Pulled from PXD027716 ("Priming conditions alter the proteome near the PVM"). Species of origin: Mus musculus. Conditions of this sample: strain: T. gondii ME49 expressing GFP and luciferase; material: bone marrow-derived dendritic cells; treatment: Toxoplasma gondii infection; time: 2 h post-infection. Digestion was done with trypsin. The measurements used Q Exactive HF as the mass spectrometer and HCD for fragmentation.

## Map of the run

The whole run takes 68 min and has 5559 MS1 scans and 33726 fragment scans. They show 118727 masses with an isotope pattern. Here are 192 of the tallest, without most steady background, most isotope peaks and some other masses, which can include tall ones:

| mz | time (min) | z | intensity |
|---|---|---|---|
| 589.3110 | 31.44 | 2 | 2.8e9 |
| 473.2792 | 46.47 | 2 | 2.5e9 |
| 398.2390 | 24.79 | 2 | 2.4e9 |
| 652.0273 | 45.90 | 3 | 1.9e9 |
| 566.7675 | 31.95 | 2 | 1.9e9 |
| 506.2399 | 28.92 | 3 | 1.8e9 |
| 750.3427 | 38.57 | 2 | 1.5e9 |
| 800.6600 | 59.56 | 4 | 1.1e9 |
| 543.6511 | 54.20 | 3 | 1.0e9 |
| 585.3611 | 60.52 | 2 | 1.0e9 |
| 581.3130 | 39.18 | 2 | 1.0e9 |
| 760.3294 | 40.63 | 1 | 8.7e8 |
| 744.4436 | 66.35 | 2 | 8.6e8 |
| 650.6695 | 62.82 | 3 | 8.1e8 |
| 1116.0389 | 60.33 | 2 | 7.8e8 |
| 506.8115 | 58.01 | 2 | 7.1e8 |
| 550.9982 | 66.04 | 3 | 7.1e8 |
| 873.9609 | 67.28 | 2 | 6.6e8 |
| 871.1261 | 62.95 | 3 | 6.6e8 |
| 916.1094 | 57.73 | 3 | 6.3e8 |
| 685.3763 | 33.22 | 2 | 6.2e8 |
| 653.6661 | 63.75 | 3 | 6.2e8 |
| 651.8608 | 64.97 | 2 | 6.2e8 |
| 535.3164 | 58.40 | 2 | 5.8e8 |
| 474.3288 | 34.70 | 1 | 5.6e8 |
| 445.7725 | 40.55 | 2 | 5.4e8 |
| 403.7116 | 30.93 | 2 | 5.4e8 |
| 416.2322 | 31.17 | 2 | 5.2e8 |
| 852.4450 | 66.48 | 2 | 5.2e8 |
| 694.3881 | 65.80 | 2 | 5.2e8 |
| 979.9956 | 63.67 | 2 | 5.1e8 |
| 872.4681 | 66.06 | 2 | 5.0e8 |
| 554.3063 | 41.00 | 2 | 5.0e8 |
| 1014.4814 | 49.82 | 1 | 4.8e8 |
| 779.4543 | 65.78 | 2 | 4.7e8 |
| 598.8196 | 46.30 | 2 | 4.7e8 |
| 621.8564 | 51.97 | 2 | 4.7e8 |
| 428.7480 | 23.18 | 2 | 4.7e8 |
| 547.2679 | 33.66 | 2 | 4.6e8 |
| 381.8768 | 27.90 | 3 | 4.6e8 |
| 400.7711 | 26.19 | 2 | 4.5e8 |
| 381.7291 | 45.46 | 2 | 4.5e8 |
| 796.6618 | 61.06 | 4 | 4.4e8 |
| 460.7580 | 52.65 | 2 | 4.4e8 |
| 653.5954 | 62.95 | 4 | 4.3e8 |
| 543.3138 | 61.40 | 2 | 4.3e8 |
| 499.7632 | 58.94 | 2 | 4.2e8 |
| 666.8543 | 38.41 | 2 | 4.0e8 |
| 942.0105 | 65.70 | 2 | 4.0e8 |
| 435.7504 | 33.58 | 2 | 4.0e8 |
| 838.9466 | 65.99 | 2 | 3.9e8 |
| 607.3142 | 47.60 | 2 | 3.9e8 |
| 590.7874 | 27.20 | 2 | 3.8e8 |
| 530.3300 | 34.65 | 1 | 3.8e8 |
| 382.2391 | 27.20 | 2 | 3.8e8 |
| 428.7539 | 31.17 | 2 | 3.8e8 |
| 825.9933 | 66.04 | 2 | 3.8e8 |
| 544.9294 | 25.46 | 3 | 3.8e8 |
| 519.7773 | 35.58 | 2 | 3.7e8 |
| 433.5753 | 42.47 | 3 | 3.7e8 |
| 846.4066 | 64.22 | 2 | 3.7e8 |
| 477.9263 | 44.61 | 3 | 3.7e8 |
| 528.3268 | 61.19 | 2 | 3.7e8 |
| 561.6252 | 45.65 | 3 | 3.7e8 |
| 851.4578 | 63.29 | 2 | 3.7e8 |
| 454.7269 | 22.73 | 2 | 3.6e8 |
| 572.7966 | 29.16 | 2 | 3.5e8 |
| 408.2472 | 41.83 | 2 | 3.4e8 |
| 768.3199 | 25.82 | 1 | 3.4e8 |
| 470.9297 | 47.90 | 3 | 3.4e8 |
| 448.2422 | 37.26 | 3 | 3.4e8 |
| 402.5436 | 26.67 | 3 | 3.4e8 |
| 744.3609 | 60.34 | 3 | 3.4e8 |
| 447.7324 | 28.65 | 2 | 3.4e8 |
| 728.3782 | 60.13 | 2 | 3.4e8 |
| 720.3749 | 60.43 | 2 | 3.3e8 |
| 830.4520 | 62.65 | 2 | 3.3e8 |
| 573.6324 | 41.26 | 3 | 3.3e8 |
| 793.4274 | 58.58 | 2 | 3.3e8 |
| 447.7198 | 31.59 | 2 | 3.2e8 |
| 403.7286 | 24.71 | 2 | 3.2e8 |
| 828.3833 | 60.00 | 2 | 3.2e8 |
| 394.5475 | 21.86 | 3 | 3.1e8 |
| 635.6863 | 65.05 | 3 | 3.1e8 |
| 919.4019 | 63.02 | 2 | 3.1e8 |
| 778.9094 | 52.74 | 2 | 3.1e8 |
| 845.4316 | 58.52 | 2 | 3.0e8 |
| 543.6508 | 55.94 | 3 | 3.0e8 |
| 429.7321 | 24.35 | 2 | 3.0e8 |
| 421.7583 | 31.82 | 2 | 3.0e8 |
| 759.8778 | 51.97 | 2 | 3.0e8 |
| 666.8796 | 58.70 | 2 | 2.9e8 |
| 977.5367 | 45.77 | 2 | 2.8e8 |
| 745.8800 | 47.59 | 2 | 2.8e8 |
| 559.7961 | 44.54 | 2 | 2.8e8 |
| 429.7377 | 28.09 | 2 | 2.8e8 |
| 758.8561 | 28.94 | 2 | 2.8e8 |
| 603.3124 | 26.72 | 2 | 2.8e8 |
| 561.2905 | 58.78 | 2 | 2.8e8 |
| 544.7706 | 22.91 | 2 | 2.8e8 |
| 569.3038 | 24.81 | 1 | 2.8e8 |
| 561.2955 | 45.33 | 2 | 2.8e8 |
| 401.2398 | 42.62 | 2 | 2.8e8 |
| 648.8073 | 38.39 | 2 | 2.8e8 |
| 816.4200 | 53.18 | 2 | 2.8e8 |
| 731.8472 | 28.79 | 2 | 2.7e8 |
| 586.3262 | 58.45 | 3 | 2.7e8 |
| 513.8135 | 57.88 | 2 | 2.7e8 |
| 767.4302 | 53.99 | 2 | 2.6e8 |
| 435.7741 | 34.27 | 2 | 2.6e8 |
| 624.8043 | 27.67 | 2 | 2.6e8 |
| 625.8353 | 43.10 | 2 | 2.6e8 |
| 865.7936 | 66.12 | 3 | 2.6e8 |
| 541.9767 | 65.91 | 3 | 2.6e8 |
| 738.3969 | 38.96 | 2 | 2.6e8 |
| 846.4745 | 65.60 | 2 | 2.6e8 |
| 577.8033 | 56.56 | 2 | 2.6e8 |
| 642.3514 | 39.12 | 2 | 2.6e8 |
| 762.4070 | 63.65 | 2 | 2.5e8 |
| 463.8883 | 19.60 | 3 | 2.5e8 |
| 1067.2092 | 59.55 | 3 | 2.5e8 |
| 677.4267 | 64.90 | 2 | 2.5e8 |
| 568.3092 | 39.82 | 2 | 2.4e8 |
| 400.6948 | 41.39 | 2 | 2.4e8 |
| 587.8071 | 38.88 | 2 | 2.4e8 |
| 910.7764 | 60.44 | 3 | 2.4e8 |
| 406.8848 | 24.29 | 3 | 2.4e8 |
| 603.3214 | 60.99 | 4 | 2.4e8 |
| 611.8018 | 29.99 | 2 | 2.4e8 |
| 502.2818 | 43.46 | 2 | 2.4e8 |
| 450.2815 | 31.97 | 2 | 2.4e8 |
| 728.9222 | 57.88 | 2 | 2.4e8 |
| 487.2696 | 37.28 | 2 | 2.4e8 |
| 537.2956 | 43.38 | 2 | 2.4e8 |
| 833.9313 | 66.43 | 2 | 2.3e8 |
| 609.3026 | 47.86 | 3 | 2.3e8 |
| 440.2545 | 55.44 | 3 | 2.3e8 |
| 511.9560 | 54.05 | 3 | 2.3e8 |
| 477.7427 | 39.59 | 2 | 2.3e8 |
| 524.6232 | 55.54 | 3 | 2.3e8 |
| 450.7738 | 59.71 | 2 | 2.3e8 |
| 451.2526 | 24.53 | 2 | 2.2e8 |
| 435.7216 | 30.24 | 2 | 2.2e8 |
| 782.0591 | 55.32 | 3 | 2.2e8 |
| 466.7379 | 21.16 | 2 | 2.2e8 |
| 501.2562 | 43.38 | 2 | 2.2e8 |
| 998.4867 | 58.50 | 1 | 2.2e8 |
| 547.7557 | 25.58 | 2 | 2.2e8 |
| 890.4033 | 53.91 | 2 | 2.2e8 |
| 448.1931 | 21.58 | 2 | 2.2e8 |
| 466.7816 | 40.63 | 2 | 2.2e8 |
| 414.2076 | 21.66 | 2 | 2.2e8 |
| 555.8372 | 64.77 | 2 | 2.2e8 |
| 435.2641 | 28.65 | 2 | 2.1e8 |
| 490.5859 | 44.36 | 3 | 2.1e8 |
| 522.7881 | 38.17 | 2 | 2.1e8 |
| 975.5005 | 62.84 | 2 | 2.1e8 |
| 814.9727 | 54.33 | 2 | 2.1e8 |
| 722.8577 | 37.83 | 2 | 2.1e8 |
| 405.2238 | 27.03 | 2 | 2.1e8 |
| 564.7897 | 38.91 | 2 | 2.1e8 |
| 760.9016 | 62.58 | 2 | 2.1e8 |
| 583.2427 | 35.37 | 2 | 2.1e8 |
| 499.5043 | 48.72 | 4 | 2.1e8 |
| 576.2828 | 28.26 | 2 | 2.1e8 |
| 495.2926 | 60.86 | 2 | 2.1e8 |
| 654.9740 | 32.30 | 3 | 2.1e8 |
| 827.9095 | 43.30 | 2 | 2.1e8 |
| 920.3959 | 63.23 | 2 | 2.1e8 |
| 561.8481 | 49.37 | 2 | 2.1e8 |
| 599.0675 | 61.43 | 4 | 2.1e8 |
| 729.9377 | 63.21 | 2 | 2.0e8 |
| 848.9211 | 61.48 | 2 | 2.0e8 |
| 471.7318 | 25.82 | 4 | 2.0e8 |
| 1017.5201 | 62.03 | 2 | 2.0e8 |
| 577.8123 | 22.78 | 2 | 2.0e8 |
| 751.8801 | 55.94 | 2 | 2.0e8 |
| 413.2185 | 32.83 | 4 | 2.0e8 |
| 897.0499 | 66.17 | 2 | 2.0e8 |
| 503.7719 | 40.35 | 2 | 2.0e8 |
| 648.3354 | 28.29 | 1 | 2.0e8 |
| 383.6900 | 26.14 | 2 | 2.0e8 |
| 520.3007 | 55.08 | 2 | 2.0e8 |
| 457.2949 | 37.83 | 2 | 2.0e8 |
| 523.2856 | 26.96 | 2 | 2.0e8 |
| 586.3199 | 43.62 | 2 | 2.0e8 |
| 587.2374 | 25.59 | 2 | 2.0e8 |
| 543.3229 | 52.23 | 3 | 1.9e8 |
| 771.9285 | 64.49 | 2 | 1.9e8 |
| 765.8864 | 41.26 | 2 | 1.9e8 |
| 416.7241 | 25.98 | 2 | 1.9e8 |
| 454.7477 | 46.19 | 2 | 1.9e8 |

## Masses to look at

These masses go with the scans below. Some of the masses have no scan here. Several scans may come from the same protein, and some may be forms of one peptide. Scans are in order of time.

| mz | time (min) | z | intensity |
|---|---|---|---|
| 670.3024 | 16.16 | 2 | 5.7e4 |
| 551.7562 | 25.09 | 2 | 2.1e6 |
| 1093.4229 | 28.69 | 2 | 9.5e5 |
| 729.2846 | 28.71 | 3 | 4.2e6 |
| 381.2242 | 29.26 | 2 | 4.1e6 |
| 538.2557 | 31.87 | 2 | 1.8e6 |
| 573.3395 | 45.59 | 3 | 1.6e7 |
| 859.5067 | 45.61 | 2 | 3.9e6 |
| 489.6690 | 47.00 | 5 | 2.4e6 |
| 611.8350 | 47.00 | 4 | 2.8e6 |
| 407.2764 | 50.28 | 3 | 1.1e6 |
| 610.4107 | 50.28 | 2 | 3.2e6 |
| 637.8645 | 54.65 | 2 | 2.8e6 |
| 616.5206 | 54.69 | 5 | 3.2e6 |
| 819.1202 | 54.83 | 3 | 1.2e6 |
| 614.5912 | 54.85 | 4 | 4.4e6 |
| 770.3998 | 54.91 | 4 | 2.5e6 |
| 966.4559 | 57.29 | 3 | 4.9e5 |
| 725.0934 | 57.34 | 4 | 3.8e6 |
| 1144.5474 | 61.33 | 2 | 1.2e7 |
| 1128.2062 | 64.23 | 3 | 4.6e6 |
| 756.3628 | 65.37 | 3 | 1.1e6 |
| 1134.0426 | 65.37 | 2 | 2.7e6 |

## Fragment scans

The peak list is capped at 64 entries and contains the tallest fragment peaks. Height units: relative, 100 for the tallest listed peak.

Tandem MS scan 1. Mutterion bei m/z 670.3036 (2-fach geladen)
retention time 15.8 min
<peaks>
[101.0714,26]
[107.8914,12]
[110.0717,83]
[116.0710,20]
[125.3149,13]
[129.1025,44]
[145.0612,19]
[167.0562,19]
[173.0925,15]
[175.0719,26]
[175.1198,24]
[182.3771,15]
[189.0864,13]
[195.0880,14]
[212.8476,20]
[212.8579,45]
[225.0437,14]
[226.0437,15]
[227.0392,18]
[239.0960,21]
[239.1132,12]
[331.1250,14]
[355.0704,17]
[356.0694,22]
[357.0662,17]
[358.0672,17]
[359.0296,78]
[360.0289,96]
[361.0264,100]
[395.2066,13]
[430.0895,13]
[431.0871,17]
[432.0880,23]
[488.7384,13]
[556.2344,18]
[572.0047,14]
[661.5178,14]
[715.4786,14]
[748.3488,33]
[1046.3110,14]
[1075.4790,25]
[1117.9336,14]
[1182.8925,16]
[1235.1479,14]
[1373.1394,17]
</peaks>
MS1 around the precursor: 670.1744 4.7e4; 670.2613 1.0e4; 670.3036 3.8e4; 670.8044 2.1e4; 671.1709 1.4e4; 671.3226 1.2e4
Best candidate: none found

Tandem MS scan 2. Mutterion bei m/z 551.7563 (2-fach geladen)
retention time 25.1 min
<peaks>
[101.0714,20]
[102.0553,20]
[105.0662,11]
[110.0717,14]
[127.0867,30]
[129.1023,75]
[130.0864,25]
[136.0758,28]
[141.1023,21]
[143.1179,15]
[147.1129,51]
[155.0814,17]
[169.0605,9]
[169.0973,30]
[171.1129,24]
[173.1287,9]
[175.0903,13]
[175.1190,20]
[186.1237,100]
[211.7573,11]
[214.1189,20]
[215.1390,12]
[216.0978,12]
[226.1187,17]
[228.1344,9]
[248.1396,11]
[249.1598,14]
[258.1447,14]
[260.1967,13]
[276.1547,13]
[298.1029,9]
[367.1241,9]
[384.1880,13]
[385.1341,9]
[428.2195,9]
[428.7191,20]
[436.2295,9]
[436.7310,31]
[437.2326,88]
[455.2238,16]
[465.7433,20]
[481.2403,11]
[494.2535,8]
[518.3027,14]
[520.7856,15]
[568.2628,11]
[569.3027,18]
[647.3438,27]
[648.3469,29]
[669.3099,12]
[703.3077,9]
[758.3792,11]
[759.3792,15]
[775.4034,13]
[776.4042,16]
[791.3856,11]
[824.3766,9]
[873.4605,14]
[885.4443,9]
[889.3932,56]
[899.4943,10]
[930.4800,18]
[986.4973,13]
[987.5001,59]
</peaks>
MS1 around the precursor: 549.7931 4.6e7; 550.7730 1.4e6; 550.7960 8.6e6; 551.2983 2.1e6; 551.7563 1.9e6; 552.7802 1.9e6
Best candidate: NVGYTYEEK
Confidence: 0.99
From: Sp110 nuclear body protein (Sp110, Q8BVK9)
Fragment annotation: 186.12 -> a2, 129.10 -> y1-H2O, 889.39 -> y7, 147.11 -> y1, 136.08 -> Imm-Y, 130.09 -> y1-NH3, 214.12 -> b2, 102.06 -> Imm-E, 258.14 -> y2-H2O, 276.15 -> y2, 669.31 -> y5, 568.26 -> y4

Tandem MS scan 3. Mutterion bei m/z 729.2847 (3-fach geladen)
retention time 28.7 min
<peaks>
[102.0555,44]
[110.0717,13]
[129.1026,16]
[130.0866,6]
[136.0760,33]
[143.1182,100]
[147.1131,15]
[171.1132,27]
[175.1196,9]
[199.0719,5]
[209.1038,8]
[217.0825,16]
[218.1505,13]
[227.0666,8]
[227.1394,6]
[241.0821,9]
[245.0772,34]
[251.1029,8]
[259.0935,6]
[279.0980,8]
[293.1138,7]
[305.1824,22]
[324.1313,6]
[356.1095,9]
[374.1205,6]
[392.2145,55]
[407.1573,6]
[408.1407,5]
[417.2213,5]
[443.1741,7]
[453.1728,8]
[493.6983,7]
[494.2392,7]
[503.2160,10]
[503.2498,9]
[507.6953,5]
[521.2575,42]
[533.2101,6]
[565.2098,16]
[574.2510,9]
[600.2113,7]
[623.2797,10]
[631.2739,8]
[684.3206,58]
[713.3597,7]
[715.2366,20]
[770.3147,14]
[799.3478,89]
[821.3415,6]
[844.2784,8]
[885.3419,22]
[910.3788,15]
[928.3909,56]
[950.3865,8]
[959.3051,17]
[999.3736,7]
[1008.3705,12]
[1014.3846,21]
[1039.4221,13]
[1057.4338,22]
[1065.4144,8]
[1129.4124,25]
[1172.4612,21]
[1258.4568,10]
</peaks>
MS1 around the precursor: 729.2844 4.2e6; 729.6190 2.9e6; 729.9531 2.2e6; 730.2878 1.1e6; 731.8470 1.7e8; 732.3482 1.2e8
Best candidate: GLGEHEM[Oxidation]DEDEEDYESSAK
Confidence: 0.99
From: Leucyl-cystinyl aminopeptidase (Lnpep, Q8C129)
Fragment annotation: 143.12 -> a2, 799.35 -> y7, 684.32 -> y6, 928.39 -> y8, 392.21 -> y4, 102.06 -> Imm-E, 521.26 -> y5, 245.08 -> DE internal, 136.08 -> Imm-Y, 171.11 -> b2, 1129.41 -> b10, 305.18 -> y3, 885.34 -> b8, 1057.43 -> y9, 1172.46 -> y10, 1014.38 -> b9, 129.10 -> y1-H2O, 565.21 -> b10²⁺, 217.08 -> ES internal, 910.38 -> y8-H2O, 147.11 -> y1, 770.31 -> b7, 218.15 -> y2, 1039.42 -> y9-H2O, 110.07 -> Imm-H, 1008.37 -> y17²⁺, 623.28 -> b6, 1258.46 -> b11, 356.11 -> EDE-H2O internal, 241.08 -> EE-H2O internal, 503.25 -> y5-H2O, 950.39 -> b9-CH4SO, 227.07 -> DE-H2O internal, 251.10 -> DY-CO internal, 1065.41 -> b10-CH4SO, 279.10 -> DY internal, 453.17 -> GEHE internal, 494.24 -> b5, 293.11 -> YE internal, 999.37 -> y17-H2O²⁺, 443.17 -> b8²⁺, 130.09 -> y1-NH3, 324.13 -> GEH internal, 821.34 -> b8-CH4SO, 374.12 -> EDE internal, 259.09 -> EE internal, 408.14 -> EDY internal, 199.07 -> ES-H2O internal, 507.70 -> b9²⁺

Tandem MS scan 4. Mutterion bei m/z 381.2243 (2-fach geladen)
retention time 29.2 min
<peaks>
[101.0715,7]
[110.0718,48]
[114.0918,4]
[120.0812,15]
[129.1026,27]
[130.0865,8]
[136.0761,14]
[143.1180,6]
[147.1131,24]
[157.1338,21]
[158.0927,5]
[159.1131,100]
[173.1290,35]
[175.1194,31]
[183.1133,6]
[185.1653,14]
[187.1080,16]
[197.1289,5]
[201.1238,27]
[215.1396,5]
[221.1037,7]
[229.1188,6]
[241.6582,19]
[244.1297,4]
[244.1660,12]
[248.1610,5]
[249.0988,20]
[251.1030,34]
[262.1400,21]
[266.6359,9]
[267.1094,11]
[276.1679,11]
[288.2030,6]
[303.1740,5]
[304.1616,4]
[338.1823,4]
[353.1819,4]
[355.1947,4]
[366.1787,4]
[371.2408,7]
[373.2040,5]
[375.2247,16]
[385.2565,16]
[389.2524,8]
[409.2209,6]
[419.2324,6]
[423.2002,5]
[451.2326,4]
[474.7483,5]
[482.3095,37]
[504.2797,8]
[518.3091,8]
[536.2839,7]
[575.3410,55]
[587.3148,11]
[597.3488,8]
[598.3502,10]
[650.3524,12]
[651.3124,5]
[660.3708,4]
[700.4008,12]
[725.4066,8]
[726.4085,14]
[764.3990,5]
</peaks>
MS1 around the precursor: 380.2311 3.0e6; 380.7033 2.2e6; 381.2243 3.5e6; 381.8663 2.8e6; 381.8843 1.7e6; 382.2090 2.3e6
Best candidate: SVSLLDK
Confidence: 0.95
From: Leucyl-cystinyl aminopeptidase (Lnpep, Q8C129) (or a close relative)
Fragment annotation: 159.11 -> a2, 575.34 -> y5, 129.10 -> y1-H2O, 147.11 -> y1, 262.14 -> y2, 375.22 -> y3, 187.11 -> b2, 130.09 -> y1-NH3, 244.13 -> y2-H2O
Looks chimeric with: LEHIM[Oxidation]DLTR [z=3] - 175.12 -> y1, 276.17 -> y2, 389.25 -> y3, 504.28 -> y4, 651.31 -> y5, 764.40 -> y6

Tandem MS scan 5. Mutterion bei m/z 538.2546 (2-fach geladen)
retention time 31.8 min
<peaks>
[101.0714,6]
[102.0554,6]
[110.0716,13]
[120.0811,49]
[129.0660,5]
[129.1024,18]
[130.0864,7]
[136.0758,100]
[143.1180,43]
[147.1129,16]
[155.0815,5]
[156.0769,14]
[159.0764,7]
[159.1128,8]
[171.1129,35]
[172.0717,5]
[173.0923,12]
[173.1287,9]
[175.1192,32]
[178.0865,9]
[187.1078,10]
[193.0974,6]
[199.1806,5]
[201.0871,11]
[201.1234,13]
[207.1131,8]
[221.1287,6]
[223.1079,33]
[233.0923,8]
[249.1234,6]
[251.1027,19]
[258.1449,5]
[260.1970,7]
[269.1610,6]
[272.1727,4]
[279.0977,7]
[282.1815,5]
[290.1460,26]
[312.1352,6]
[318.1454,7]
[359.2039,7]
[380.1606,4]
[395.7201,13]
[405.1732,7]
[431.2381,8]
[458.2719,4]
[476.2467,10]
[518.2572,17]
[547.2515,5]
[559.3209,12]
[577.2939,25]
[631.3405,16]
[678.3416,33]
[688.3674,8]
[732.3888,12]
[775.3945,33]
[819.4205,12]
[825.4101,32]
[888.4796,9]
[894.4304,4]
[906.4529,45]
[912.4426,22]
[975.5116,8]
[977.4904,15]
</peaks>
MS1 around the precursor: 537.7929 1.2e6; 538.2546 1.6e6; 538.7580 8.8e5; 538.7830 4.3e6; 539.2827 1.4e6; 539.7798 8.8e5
Best candidate: no confident match
A peptide near this m/z would explain some peaks: VASSTLLDDR [z=2] - 171.11 -> b2, 175.12 -> y1, 258.14 -> b3, 290.15 -> y2, 405.17 -> y3, 518.26 -> y4, 631.34 -> y5, 732.39 -> y6, 819.42 -> y7, 906.45 -> y8, 977.49 -> y9

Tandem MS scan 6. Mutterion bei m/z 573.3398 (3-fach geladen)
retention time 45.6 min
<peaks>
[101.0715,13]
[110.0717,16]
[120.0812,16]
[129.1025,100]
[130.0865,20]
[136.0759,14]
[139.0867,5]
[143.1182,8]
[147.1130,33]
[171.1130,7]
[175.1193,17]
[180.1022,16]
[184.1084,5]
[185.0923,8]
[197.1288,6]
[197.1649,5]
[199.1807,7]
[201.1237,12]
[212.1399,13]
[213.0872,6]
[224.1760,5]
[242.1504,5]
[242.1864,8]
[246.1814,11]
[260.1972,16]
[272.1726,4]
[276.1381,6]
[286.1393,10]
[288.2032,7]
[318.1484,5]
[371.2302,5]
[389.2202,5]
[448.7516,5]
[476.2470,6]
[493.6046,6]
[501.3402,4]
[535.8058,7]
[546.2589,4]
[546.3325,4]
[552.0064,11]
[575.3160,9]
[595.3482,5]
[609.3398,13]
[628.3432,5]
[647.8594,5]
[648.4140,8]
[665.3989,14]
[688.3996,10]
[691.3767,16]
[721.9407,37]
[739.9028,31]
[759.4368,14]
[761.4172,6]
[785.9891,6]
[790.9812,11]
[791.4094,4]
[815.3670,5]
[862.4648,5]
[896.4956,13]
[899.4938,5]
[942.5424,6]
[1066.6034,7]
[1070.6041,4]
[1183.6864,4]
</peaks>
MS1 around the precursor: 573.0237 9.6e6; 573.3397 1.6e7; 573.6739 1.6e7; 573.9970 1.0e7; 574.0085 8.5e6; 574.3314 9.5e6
Best candidate: M[Oxidation]KIERPVTVFLQLK
Confidence: 0.99
From: Nuclear factor NF-kappa-B p100 subunit (Nfkb2, Q9WTK5)
Fragment annotation: 129.10 -> y1-H2O, 721.94 -> y12²⁺, 147.11 -> y1, 130.09 -> y1-NH3, 120.08 -> Imm-F, 260.20 -> y2, 665.40 -> y11²⁺, 609.34 -> b10²⁺, 212.14 -> b2-CH4SO, 101.07 -> Imm-Q, 552.01 -> parent-CH4SO³⁺, 242.19 -> y2-H2O, 648.41 -> y5, 535.81 -> b9²⁺, 785.99 -> y13²⁺, 276.14 -> b2, 389.22 -> b3, 371.23 -> y3-NH3, 1070.60 -> b9, 501.34 -> y4

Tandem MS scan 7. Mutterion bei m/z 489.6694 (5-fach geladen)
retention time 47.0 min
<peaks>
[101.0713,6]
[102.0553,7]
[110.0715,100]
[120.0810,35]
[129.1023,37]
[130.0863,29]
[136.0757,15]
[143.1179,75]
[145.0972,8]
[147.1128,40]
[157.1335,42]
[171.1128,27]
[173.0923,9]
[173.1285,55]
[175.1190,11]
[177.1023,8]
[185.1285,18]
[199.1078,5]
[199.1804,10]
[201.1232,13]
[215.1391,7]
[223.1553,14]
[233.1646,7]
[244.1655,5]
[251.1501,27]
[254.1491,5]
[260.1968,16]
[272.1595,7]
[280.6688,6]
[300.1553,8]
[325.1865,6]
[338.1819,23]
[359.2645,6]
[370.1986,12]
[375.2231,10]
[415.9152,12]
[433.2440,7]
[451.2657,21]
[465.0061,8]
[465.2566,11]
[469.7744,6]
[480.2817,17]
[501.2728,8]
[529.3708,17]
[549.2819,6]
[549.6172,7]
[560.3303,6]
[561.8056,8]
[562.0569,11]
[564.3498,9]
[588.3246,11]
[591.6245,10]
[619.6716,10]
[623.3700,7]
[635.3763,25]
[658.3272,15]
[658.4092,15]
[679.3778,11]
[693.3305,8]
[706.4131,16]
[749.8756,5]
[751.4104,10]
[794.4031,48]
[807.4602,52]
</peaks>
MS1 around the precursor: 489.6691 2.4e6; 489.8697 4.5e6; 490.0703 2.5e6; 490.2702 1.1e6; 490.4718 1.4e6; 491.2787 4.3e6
Best candidate: SLHLHPETFHHLSHLEGLVLK
Confidence: 0.99
From: Toll-like receptor 9 (Tlr9, Q9EQU3)
Fragment annotation: 110.07 -> Imm-H, 173.13 -> a2, 147.11 -> y1, 129.10 -> y1-H2O, 120.08 -> Imm-F, 130.09 -> y1-NH3, 338.18 -> b3, 451.27 -> b4, 529.37 -> y5, 260.20 -> y2, 658.41 -> y6, 658.33 -> b17³⁺, 201.12 -> b2, 415.92 -> y11³⁺, 588.32 -> b5, 619.67 -> y16³⁺, 300.16 -> LEG internal, 102.06 -> Imm-E, 623.37 -> y11²⁺, 560.33 -> a5, 359.26 -> y3

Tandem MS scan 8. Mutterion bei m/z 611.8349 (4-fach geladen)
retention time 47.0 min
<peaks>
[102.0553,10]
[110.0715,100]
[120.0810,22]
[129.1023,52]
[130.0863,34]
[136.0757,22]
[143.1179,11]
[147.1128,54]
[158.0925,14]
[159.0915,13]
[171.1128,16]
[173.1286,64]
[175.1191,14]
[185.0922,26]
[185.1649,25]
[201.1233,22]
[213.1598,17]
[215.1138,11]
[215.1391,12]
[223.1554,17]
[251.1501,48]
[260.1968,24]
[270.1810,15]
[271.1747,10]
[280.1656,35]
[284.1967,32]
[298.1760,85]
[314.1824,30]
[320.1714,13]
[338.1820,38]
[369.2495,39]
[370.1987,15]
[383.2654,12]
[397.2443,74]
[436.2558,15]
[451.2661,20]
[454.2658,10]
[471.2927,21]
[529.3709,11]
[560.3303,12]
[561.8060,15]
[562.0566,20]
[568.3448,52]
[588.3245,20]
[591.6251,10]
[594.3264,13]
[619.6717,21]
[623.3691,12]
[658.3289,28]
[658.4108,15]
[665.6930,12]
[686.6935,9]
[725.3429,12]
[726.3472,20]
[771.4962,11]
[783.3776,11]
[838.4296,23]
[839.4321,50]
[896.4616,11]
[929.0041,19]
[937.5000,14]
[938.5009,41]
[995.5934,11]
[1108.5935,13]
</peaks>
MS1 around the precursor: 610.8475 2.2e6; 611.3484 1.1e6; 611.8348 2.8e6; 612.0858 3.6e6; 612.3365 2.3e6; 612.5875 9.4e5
Same neutral mass as scan 7, in a different charge state and at about the same time. The peaks in common include scan 7's b5, b17³⁺, y1, y2, y5, y6, y11²⁺ and y16³⁺.
Best candidate: SLHLHPETFHHLSHLEGLVLK
Confidence: 0.99
From: Toll-like receptor 9 (Tlr9, Q9EQU3)
Fragment annotation: 110.07 -> Imm-H, 173.13 -> a2, 147.11 -> y1, 129.10 -> y1-H2O, 338.18 -> b3, 130.09 -> y1-NH3, 658.33 -> b17³⁺, 260.20 -> y2, 201.12 -> b2, 120.08 -> Imm-F, 619.67 -> y16³⁺, 562.06 -> y19⁴⁺ isotope, 451.27 -> b4, 588.32 -> b5, 929.00 -> y16²⁺, 658.41 -> y6, 270.18 -> GLV internal, 561.81 -> y19⁴⁺, 320.17 -> b3-H2O, 623.37 -> y11²⁺, 383.27 -> GLVL internal, 560.33 -> a5, 995.59 -> y9, 771.50 -> y7, 529.37 -> y5, 102.06 -> Imm-E

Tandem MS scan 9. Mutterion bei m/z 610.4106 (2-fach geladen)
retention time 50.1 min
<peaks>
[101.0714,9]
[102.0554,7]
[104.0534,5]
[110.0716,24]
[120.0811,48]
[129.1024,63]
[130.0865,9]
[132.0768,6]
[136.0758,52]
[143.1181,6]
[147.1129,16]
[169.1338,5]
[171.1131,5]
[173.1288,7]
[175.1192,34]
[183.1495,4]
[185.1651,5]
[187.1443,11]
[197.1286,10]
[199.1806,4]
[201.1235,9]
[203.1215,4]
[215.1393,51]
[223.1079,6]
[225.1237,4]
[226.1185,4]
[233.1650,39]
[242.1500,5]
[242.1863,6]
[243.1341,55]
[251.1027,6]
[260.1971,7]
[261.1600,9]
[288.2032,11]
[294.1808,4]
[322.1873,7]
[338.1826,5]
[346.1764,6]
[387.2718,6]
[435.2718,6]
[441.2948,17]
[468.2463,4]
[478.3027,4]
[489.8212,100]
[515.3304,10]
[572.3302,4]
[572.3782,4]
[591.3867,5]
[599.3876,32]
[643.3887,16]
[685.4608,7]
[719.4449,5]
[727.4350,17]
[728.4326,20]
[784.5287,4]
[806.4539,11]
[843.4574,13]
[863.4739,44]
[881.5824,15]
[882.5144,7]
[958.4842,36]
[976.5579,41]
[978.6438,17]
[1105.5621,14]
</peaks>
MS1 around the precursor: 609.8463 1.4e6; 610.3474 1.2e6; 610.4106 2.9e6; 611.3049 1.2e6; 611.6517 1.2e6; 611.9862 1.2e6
Best candidate: KLPPVLAIQLK
Confidence: 0.99
From: Ubiquitin carboxyl-terminal hydrolase 9X (Usp9x, P70398)
Fragment annotation: 489.82 -> y9²⁺, 129.10 -> y1-H2O, 978.64 -> y9, 441.29 -> y8²⁺, 147.11 -> y1, 881.58 -> y8, 101.07 -> Imm-Q, 130.09 -> y1-NH3, 260.20 -> y2, 685.46 -> y6, 242.19 -> b2, 572.38 -> y5, 784.53 -> y7
Looks chimeric with: IELGYQQVLR [z=2] - 175.12 -> y1, 243.13 -> b2, 288.20 -> y2, 387.27 -> y3, 515.33 -> y4, 643.39 -> y5, 806.45 -> y6, 863.47 -> y7, 976.56 -> y8

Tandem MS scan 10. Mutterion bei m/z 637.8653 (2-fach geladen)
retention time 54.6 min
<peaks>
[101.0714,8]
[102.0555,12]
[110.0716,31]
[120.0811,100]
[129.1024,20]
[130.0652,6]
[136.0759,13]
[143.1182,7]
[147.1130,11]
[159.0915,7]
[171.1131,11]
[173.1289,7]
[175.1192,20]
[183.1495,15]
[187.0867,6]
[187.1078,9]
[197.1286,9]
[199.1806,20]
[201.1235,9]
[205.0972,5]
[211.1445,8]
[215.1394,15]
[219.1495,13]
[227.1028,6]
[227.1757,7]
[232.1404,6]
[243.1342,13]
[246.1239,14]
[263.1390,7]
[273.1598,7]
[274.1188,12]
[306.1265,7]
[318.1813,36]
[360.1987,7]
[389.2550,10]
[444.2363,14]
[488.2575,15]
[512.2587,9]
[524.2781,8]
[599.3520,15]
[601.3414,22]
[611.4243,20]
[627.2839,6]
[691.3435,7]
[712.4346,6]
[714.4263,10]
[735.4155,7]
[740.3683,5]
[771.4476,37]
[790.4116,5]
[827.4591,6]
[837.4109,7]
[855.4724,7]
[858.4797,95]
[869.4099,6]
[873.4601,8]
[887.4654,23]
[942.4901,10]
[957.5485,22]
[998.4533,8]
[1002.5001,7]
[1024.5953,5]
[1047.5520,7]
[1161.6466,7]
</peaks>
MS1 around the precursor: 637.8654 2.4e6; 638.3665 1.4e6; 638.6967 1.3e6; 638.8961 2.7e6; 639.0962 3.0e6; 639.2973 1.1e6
Best candidate: LGFVSGLIQQGR
Confidence: 0.99
From: V-type proton ATPase 116 kDa subunit a 2 (Atp6v0a2, P15920)
Fragment annotation: 120.08 -> Imm-F, 858.48 -> y8, 771.45 -> y7, 318.18 -> b3, 601.34 -> y5, 957.55 -> y9, 199.18 -> LI-CO internal, 175.12 -> y1, 488.26 -> y4, 171.11 -> b2, 714.43 -> y6, 187.11 -> VS internal, 101.07 -> Imm-Q, 227.18 -> LI internal, 143.12 -> a2, 1161.65 -> y11, 360.20 -> y3, 232.14 -> y2, 205.10 -> GF internal
Looks chimeric with: EAGHGTQKEEIPEEELAEDVEEIDHAER [z=5] - 512.26 -> y4, 627.28 -> y5, 740.37 -> y6, 869.41 -> y7, 998.45 -> y8

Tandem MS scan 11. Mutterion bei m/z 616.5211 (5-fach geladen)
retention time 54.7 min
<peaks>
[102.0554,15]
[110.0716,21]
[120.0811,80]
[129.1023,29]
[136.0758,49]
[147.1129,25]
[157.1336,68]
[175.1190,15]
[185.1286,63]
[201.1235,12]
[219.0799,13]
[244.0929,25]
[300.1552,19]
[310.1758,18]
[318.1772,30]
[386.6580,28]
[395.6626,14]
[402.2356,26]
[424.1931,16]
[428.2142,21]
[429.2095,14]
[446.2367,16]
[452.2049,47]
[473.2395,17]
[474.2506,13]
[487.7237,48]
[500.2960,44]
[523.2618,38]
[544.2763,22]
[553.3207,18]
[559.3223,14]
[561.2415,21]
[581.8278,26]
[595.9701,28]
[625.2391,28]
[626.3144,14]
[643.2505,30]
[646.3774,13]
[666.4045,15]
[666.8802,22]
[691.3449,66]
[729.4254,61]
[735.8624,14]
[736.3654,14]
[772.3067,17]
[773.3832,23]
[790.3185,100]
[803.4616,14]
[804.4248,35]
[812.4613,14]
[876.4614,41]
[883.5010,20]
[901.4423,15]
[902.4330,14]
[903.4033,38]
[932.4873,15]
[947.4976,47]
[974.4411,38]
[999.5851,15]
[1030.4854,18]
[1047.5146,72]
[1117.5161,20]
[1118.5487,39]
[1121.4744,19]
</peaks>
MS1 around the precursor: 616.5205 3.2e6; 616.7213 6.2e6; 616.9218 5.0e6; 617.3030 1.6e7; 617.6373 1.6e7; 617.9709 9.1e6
Best candidate: SGAHAVPQILHM[Oxidation]PDFEGLYPVHLAVHAR
Confidence: 0.90
From: Nuclear factor NF-kappa-B p100 subunit (Nfkb2, Q9WTK5)
Fragment annotation: 120.08 -> Imm-F, 136.08 -> Imm-Y, 500.30 -> y9²⁺, 523.26 -> b6, 402.24 -> y7²⁺, 581.83 -> y10²⁺, 666.88 -> y12²⁺, 110.07 -> Imm-H, 553.32 -> y5, 424.19 -> b5, 175.12 -> y1, 102.06 -> Imm-E, 666.40 -> y6, 999.59 -> y9, 736.37 -> b14²⁺ isotope, 735.86 -> b14²⁺, 803.46 -> y7, 902.43 -> b17²⁺
Looks chimeric with: LADQIFAYYK [z=2] - 147.11 -> y1, 185.13 -> b2, 300.16 -> b3, 310.18 -> y2, 428.21 -> b4, 473.24 -> y3, 544.28 -> y4, 691.34 -> y5, 804.42 -> y6, 932.49 -> y7, 1047.51 -> y8, 1118.55 -> y9

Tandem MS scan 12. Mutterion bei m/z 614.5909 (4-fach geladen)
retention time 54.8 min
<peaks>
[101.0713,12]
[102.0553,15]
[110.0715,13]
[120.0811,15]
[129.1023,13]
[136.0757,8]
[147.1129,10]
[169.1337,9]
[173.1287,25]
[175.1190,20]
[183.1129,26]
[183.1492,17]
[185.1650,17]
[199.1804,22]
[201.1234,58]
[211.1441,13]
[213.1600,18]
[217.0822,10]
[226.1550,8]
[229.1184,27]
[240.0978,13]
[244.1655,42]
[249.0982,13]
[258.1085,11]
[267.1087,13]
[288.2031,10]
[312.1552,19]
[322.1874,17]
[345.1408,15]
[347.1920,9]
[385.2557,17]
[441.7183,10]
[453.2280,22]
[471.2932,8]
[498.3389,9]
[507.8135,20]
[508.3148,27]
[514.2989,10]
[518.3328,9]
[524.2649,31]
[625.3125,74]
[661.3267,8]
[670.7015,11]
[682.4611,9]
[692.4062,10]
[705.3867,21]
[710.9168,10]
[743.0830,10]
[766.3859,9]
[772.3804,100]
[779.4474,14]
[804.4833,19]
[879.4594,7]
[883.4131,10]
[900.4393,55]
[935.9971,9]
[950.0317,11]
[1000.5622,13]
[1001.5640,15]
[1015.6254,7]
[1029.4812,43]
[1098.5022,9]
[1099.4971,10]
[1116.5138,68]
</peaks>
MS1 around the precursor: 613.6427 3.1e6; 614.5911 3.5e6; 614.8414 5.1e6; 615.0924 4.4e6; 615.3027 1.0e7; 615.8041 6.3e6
Best candidate: LDLSQNNLHILRPQNLDNLPK
Confidence: 0.90
From: Toll-like receptor 9 (Tlr9, Q9EQU3)
Fragment annotation: 201.12 -> a2, 244.17 -> y2, 229.12 -> b2, 705.39 -> y18³⁺, 779.45 -> y13²⁺, 129.10 -> y1-H2O, 110.07 -> Imm-H, 101.07 -> Imm-Q, 950.03 -> y16²⁺, 743.08 -> y19³⁺, 147.11 -> y1, 710.92 -> y12²⁺, 226.16 -> y2-H2O, 471.29 -> y4
Looks chimeric with: LIGNM[Oxidation]ALLPLR [z=2] - 175.12 -> y1, 288.20 -> y2, 385.26 -> y3, 498.34 -> y4, 682.46 -> y6, 1000.56 -> y9

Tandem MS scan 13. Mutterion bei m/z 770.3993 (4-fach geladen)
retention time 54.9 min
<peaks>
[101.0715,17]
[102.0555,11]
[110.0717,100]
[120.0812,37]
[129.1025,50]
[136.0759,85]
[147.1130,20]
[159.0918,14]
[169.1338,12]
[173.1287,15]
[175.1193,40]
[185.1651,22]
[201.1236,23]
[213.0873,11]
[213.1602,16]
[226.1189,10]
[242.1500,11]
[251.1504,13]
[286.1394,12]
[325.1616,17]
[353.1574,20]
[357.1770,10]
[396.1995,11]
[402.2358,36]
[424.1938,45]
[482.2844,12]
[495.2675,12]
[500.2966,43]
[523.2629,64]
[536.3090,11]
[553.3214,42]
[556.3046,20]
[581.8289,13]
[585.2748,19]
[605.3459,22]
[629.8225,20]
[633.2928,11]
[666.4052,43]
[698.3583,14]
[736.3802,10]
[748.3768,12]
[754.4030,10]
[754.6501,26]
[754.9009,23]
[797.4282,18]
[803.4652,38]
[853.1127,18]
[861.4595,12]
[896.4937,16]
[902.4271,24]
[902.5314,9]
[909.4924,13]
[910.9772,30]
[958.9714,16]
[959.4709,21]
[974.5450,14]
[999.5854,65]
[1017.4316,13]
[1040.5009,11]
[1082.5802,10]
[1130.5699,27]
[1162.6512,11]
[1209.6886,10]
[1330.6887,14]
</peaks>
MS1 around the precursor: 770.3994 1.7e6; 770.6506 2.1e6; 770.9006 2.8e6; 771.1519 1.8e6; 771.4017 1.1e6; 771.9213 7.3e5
The same neutral mass as scan 11, at another charge and at about the same time. The peaks in common include that scan's y1, y5, y6, y7, y7²⁺, y9, y9²⁺ and y10²⁺.
Best candidate: SGAHAVPQILHM[Oxidation]PDFEGLYPVHLAVHAR
Confidence: 0.99
From: Nuclear factor NF-kappa-B p100 subunit (Nfkb2, Q9WTK5)
Fragment annotation: 110.07 -> Imm-H, 136.08 -> Imm-Y, 999.59 -> y9, 523.26 -> b6, 424.19 -> b5, 500.30 -> y9²⁺, 666.41 -> y6, 553.32 -> y5, 175.12 -> y1, 803.47 -> y7, 120.08 -> Imm-F, 402.24 -> y7²⁺, 910.98 -> y16²⁺, 754.65 -> parent-CH4SO⁴⁺ isotope, 902.43 -> b17²⁺, 754.90 -> parent-CH4SO⁴⁺ 2nd isotope, 959.47 -> b18²⁺ isotope, 556.30 -> b11²⁺, 353.16 -> b4, 629.82 -> b12²⁺, 325.16 -> a4, 101.07 -> Imm-Q, 958.97 -> b18²⁺, 974.55 -> b10, 581.83 -> y10²⁺, 251.15 -> LH internal, 861.46 -> b9, 482.28 -> y4, 748.38 -> b8, 495.27 -> a6, 213.09 -> PD internal, 102.06 -> Imm-E, 242.15 -> QI internal, 396.20 -> a5, 1162.65 -> y10, 1040.50 -> b19²⁺, 736.38 -> PQILHM[Oxidation] internal, 754.40 -> parent-CH4SO⁴⁺, 226.12 -> PQ internal, 902.53 -> y8

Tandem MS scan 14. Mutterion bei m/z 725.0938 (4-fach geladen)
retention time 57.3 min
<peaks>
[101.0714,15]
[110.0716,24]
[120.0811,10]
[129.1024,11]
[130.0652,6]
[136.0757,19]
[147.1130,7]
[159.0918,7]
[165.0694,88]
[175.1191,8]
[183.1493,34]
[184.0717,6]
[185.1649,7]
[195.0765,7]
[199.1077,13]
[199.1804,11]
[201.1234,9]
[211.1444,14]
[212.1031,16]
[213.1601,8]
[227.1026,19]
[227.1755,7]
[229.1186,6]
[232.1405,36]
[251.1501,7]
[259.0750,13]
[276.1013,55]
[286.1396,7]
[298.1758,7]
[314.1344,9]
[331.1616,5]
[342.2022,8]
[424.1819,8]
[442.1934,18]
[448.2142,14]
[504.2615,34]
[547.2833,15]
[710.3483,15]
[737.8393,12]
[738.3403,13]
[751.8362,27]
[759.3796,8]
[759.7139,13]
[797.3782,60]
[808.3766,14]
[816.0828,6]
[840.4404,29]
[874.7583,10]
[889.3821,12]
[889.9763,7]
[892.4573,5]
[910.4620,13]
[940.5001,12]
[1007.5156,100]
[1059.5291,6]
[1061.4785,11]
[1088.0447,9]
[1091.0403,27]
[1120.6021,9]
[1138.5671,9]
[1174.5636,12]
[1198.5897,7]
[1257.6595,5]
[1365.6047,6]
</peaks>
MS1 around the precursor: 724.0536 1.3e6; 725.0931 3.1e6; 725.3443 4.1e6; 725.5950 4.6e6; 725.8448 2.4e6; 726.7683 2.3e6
Best candidate: M[Oxidation]QPESQPSDTSHLWHIPISYVTDGR
Confidence: 0.99
From: Leucyl-cystinyl aminopeptidase (Lnpep, Q8C129)
Fragment annotation: 1007.52 -> y9, 797.38 -> y7, 276.10 -> b2, 232.14 -> y2, 504.26 -> y9²⁺, 183.15 -> IP-CO internal, 1091.04 -> y19²⁺, 110.07 -> Imm-H, 227.10 -> PE internal, 136.08 -> Imm-Y, 442.19 -> QPES internal, 212.10 -> b2-CH4SO, 547.28 -> y5, 710.35 -> y6, 101.07 -> Imm-Q, 448.21 -> y4, 211.14 -> IP internal, 259.08 -> b2-NH3, 910.46 -> y8, 199.11 -> PE-CO internal, 889.38 -> b15²⁺, 874.76 -> y23³⁺, 314.13 -> PES internal, 201.12 -> IS internal, 1120.60 -> y10, 175.12 -> y1, 1198.59 -> y21²⁺, 251.15 -> HL internal, 159.09 -> Imm-W, 298.18 -> PIS internal, 892.46 -> y8-H2O, 1257.66 -> y11

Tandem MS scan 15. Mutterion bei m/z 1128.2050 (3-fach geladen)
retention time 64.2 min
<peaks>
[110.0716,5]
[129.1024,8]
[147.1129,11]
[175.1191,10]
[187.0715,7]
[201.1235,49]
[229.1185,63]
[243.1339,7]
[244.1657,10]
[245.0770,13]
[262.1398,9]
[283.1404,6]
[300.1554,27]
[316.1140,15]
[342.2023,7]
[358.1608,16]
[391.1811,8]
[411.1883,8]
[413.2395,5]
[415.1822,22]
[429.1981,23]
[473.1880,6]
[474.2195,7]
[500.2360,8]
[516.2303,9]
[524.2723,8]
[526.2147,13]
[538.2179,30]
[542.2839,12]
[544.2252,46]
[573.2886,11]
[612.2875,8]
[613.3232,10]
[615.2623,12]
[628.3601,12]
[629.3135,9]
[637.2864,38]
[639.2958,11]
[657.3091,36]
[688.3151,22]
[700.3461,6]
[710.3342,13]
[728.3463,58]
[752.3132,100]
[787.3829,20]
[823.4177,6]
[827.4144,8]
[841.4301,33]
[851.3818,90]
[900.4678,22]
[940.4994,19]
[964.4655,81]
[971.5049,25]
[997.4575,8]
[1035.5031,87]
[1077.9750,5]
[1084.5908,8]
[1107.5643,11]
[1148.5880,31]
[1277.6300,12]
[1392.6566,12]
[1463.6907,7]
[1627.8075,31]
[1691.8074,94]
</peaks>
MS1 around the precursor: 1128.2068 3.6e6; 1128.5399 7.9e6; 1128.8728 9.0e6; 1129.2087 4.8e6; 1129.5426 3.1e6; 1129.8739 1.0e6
Best candidate: no peptide assigned

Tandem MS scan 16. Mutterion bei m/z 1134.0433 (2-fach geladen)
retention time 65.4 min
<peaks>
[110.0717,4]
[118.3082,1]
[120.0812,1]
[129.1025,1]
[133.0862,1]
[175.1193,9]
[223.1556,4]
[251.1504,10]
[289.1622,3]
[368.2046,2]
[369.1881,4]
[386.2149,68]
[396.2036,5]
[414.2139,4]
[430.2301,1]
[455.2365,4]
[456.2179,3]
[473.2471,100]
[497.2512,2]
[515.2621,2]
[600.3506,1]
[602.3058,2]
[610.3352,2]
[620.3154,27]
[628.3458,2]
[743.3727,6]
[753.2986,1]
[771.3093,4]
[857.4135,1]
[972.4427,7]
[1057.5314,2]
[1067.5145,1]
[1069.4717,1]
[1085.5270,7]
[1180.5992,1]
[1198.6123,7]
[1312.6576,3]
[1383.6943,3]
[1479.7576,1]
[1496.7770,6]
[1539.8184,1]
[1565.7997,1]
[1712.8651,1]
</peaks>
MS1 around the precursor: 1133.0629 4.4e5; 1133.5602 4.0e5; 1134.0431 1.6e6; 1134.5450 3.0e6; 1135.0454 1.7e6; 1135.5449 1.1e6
Best candidate: HLYTLDGGDIINALC[Trioxidation]FSPNR
Confidence: 0.90
From: Small ribosomal subunit protein RACK1 (Rack1, P68040)
Fragment annotation: 473.25 -> y4, 386.21 -> y3, 620.32 -> y5, 251.15 -> b2, 175.12 -> y1, 1198.61 -> b11, 1085.53 -> b10, 972.44 -> b9, 743.37 -> b6, 1496.78 -> b14, 396.20 -> b3-H2O, 771.31 -> y6, 223.16 -> a2, 414.21 -> b3, 110.07 -> Imm-H, 455.24 -> y4-H2O, 369.19 -> y3-NH3, 1383.69 -> b13, 456.22 -> y4-NH3, 289.16 -> y2, 1312.66 -> b12, 628.35 -> b5, 497.25 -> b4-H2O, 368.20 -> y3-H2O, 610.34 -> b5-H2O, 515.26 -> b4, 602.31 -> y5-H2O, 1057.53 -> a10, 120.08 -> Imm-F, 1069.47 -> y9, 1479.76 -> b14-NH3, 857.41 -> b8, 1180.60 -> b11-H2O, 1067.51 -> b10-H2O, 753.30 -> y6-H2O, 600.35 -> a5

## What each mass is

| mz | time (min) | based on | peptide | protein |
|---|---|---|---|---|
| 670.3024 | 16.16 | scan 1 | unknown | - |
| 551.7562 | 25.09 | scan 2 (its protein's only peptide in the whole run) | NVGYTYEEK | Sp110 (rests on one peptide) |
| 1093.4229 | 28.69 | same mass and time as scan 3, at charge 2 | GLGEHEM[Oxidation]DEDEEDYESSAK | Lnpep |
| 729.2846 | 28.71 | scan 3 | GLGEHEM[Oxidation]DEDEEDYESSAK | Lnpep |
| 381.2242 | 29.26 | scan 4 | SVSLLDK | Lnpep (or a close relative) |
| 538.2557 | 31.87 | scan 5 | unknown | - |
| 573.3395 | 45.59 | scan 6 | M[Oxidation]KIERPVTVFLQLK | Nfkb2 |
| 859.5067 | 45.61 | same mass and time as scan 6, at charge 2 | M[Oxidation]KIERPVTVFLQLK | Nfkb2 |
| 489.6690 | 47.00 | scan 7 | SLHLHPETFHHLSHLEGLVLK | Tlr9 |
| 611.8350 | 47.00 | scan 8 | SLHLHPETFHHLSHLEGLVLK | Tlr9 |
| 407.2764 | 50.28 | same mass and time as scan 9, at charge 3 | KLPPVLAIQLK | Usp9x |
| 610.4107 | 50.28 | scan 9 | KLPPVLAIQLK | Usp9x |
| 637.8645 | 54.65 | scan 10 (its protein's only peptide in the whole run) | LGFVSGLIQQGR | Atp6v0a2 (rests on one peptide) |
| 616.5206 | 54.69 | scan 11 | SGAHAVPQILHM[Oxidation]PDFEGLYPVHLAVHAR | Nfkb2 |
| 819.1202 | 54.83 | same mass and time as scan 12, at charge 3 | LDLSQNNLHILRPQNLDNLPK | Tlr9 |
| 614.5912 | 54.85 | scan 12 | LDLSQNNLHILRPQNLDNLPK | Tlr9 |
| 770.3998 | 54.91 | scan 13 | SGAHAVPQILHM[Oxidation]PDFEGLYPVHLAVHAR | Nfkb2 |
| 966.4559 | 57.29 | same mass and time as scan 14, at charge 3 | M[Oxidation]QPESQPSDTSHLWHIPISYVTDGR | Lnpep |
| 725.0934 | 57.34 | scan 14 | M[Oxidation]QPESQPSDTSHLWHIPISYVTDGR | Lnpep |
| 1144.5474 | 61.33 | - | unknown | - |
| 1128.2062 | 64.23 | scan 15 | unknown | - |
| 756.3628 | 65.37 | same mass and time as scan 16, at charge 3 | HLYTLDGGDIINALC[Trioxidation]FSPNR | Rack1 |
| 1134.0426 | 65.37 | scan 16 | HLYTLDGGDIINALC[Trioxidation]FSPNR | Rack1 |

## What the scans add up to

- Scans 3, 4 and 14: 3 peptides of Leucyl-cystinyl aminopeptidase (Lnpep, Q8C129). These scans cover residues 57-75, 639-663 and 670-676 of its 1025 residues. 1 of the peptides could also come from a close relative.
- Scans 6, 11 and 13: 2 peptides of Nuclear factor NF-kappa-B p100 subunit (Nfkb2, Q9WTK5). These scans cover residues 297-310 and 584-611 of its 899 residues.
- Scans 7, 8 and 12: 2 peptides of Toll-like receptor 9 (Tlr9, Q9EQU3). These scans cover residues 272-292 and 634-654 of its 1032 residues.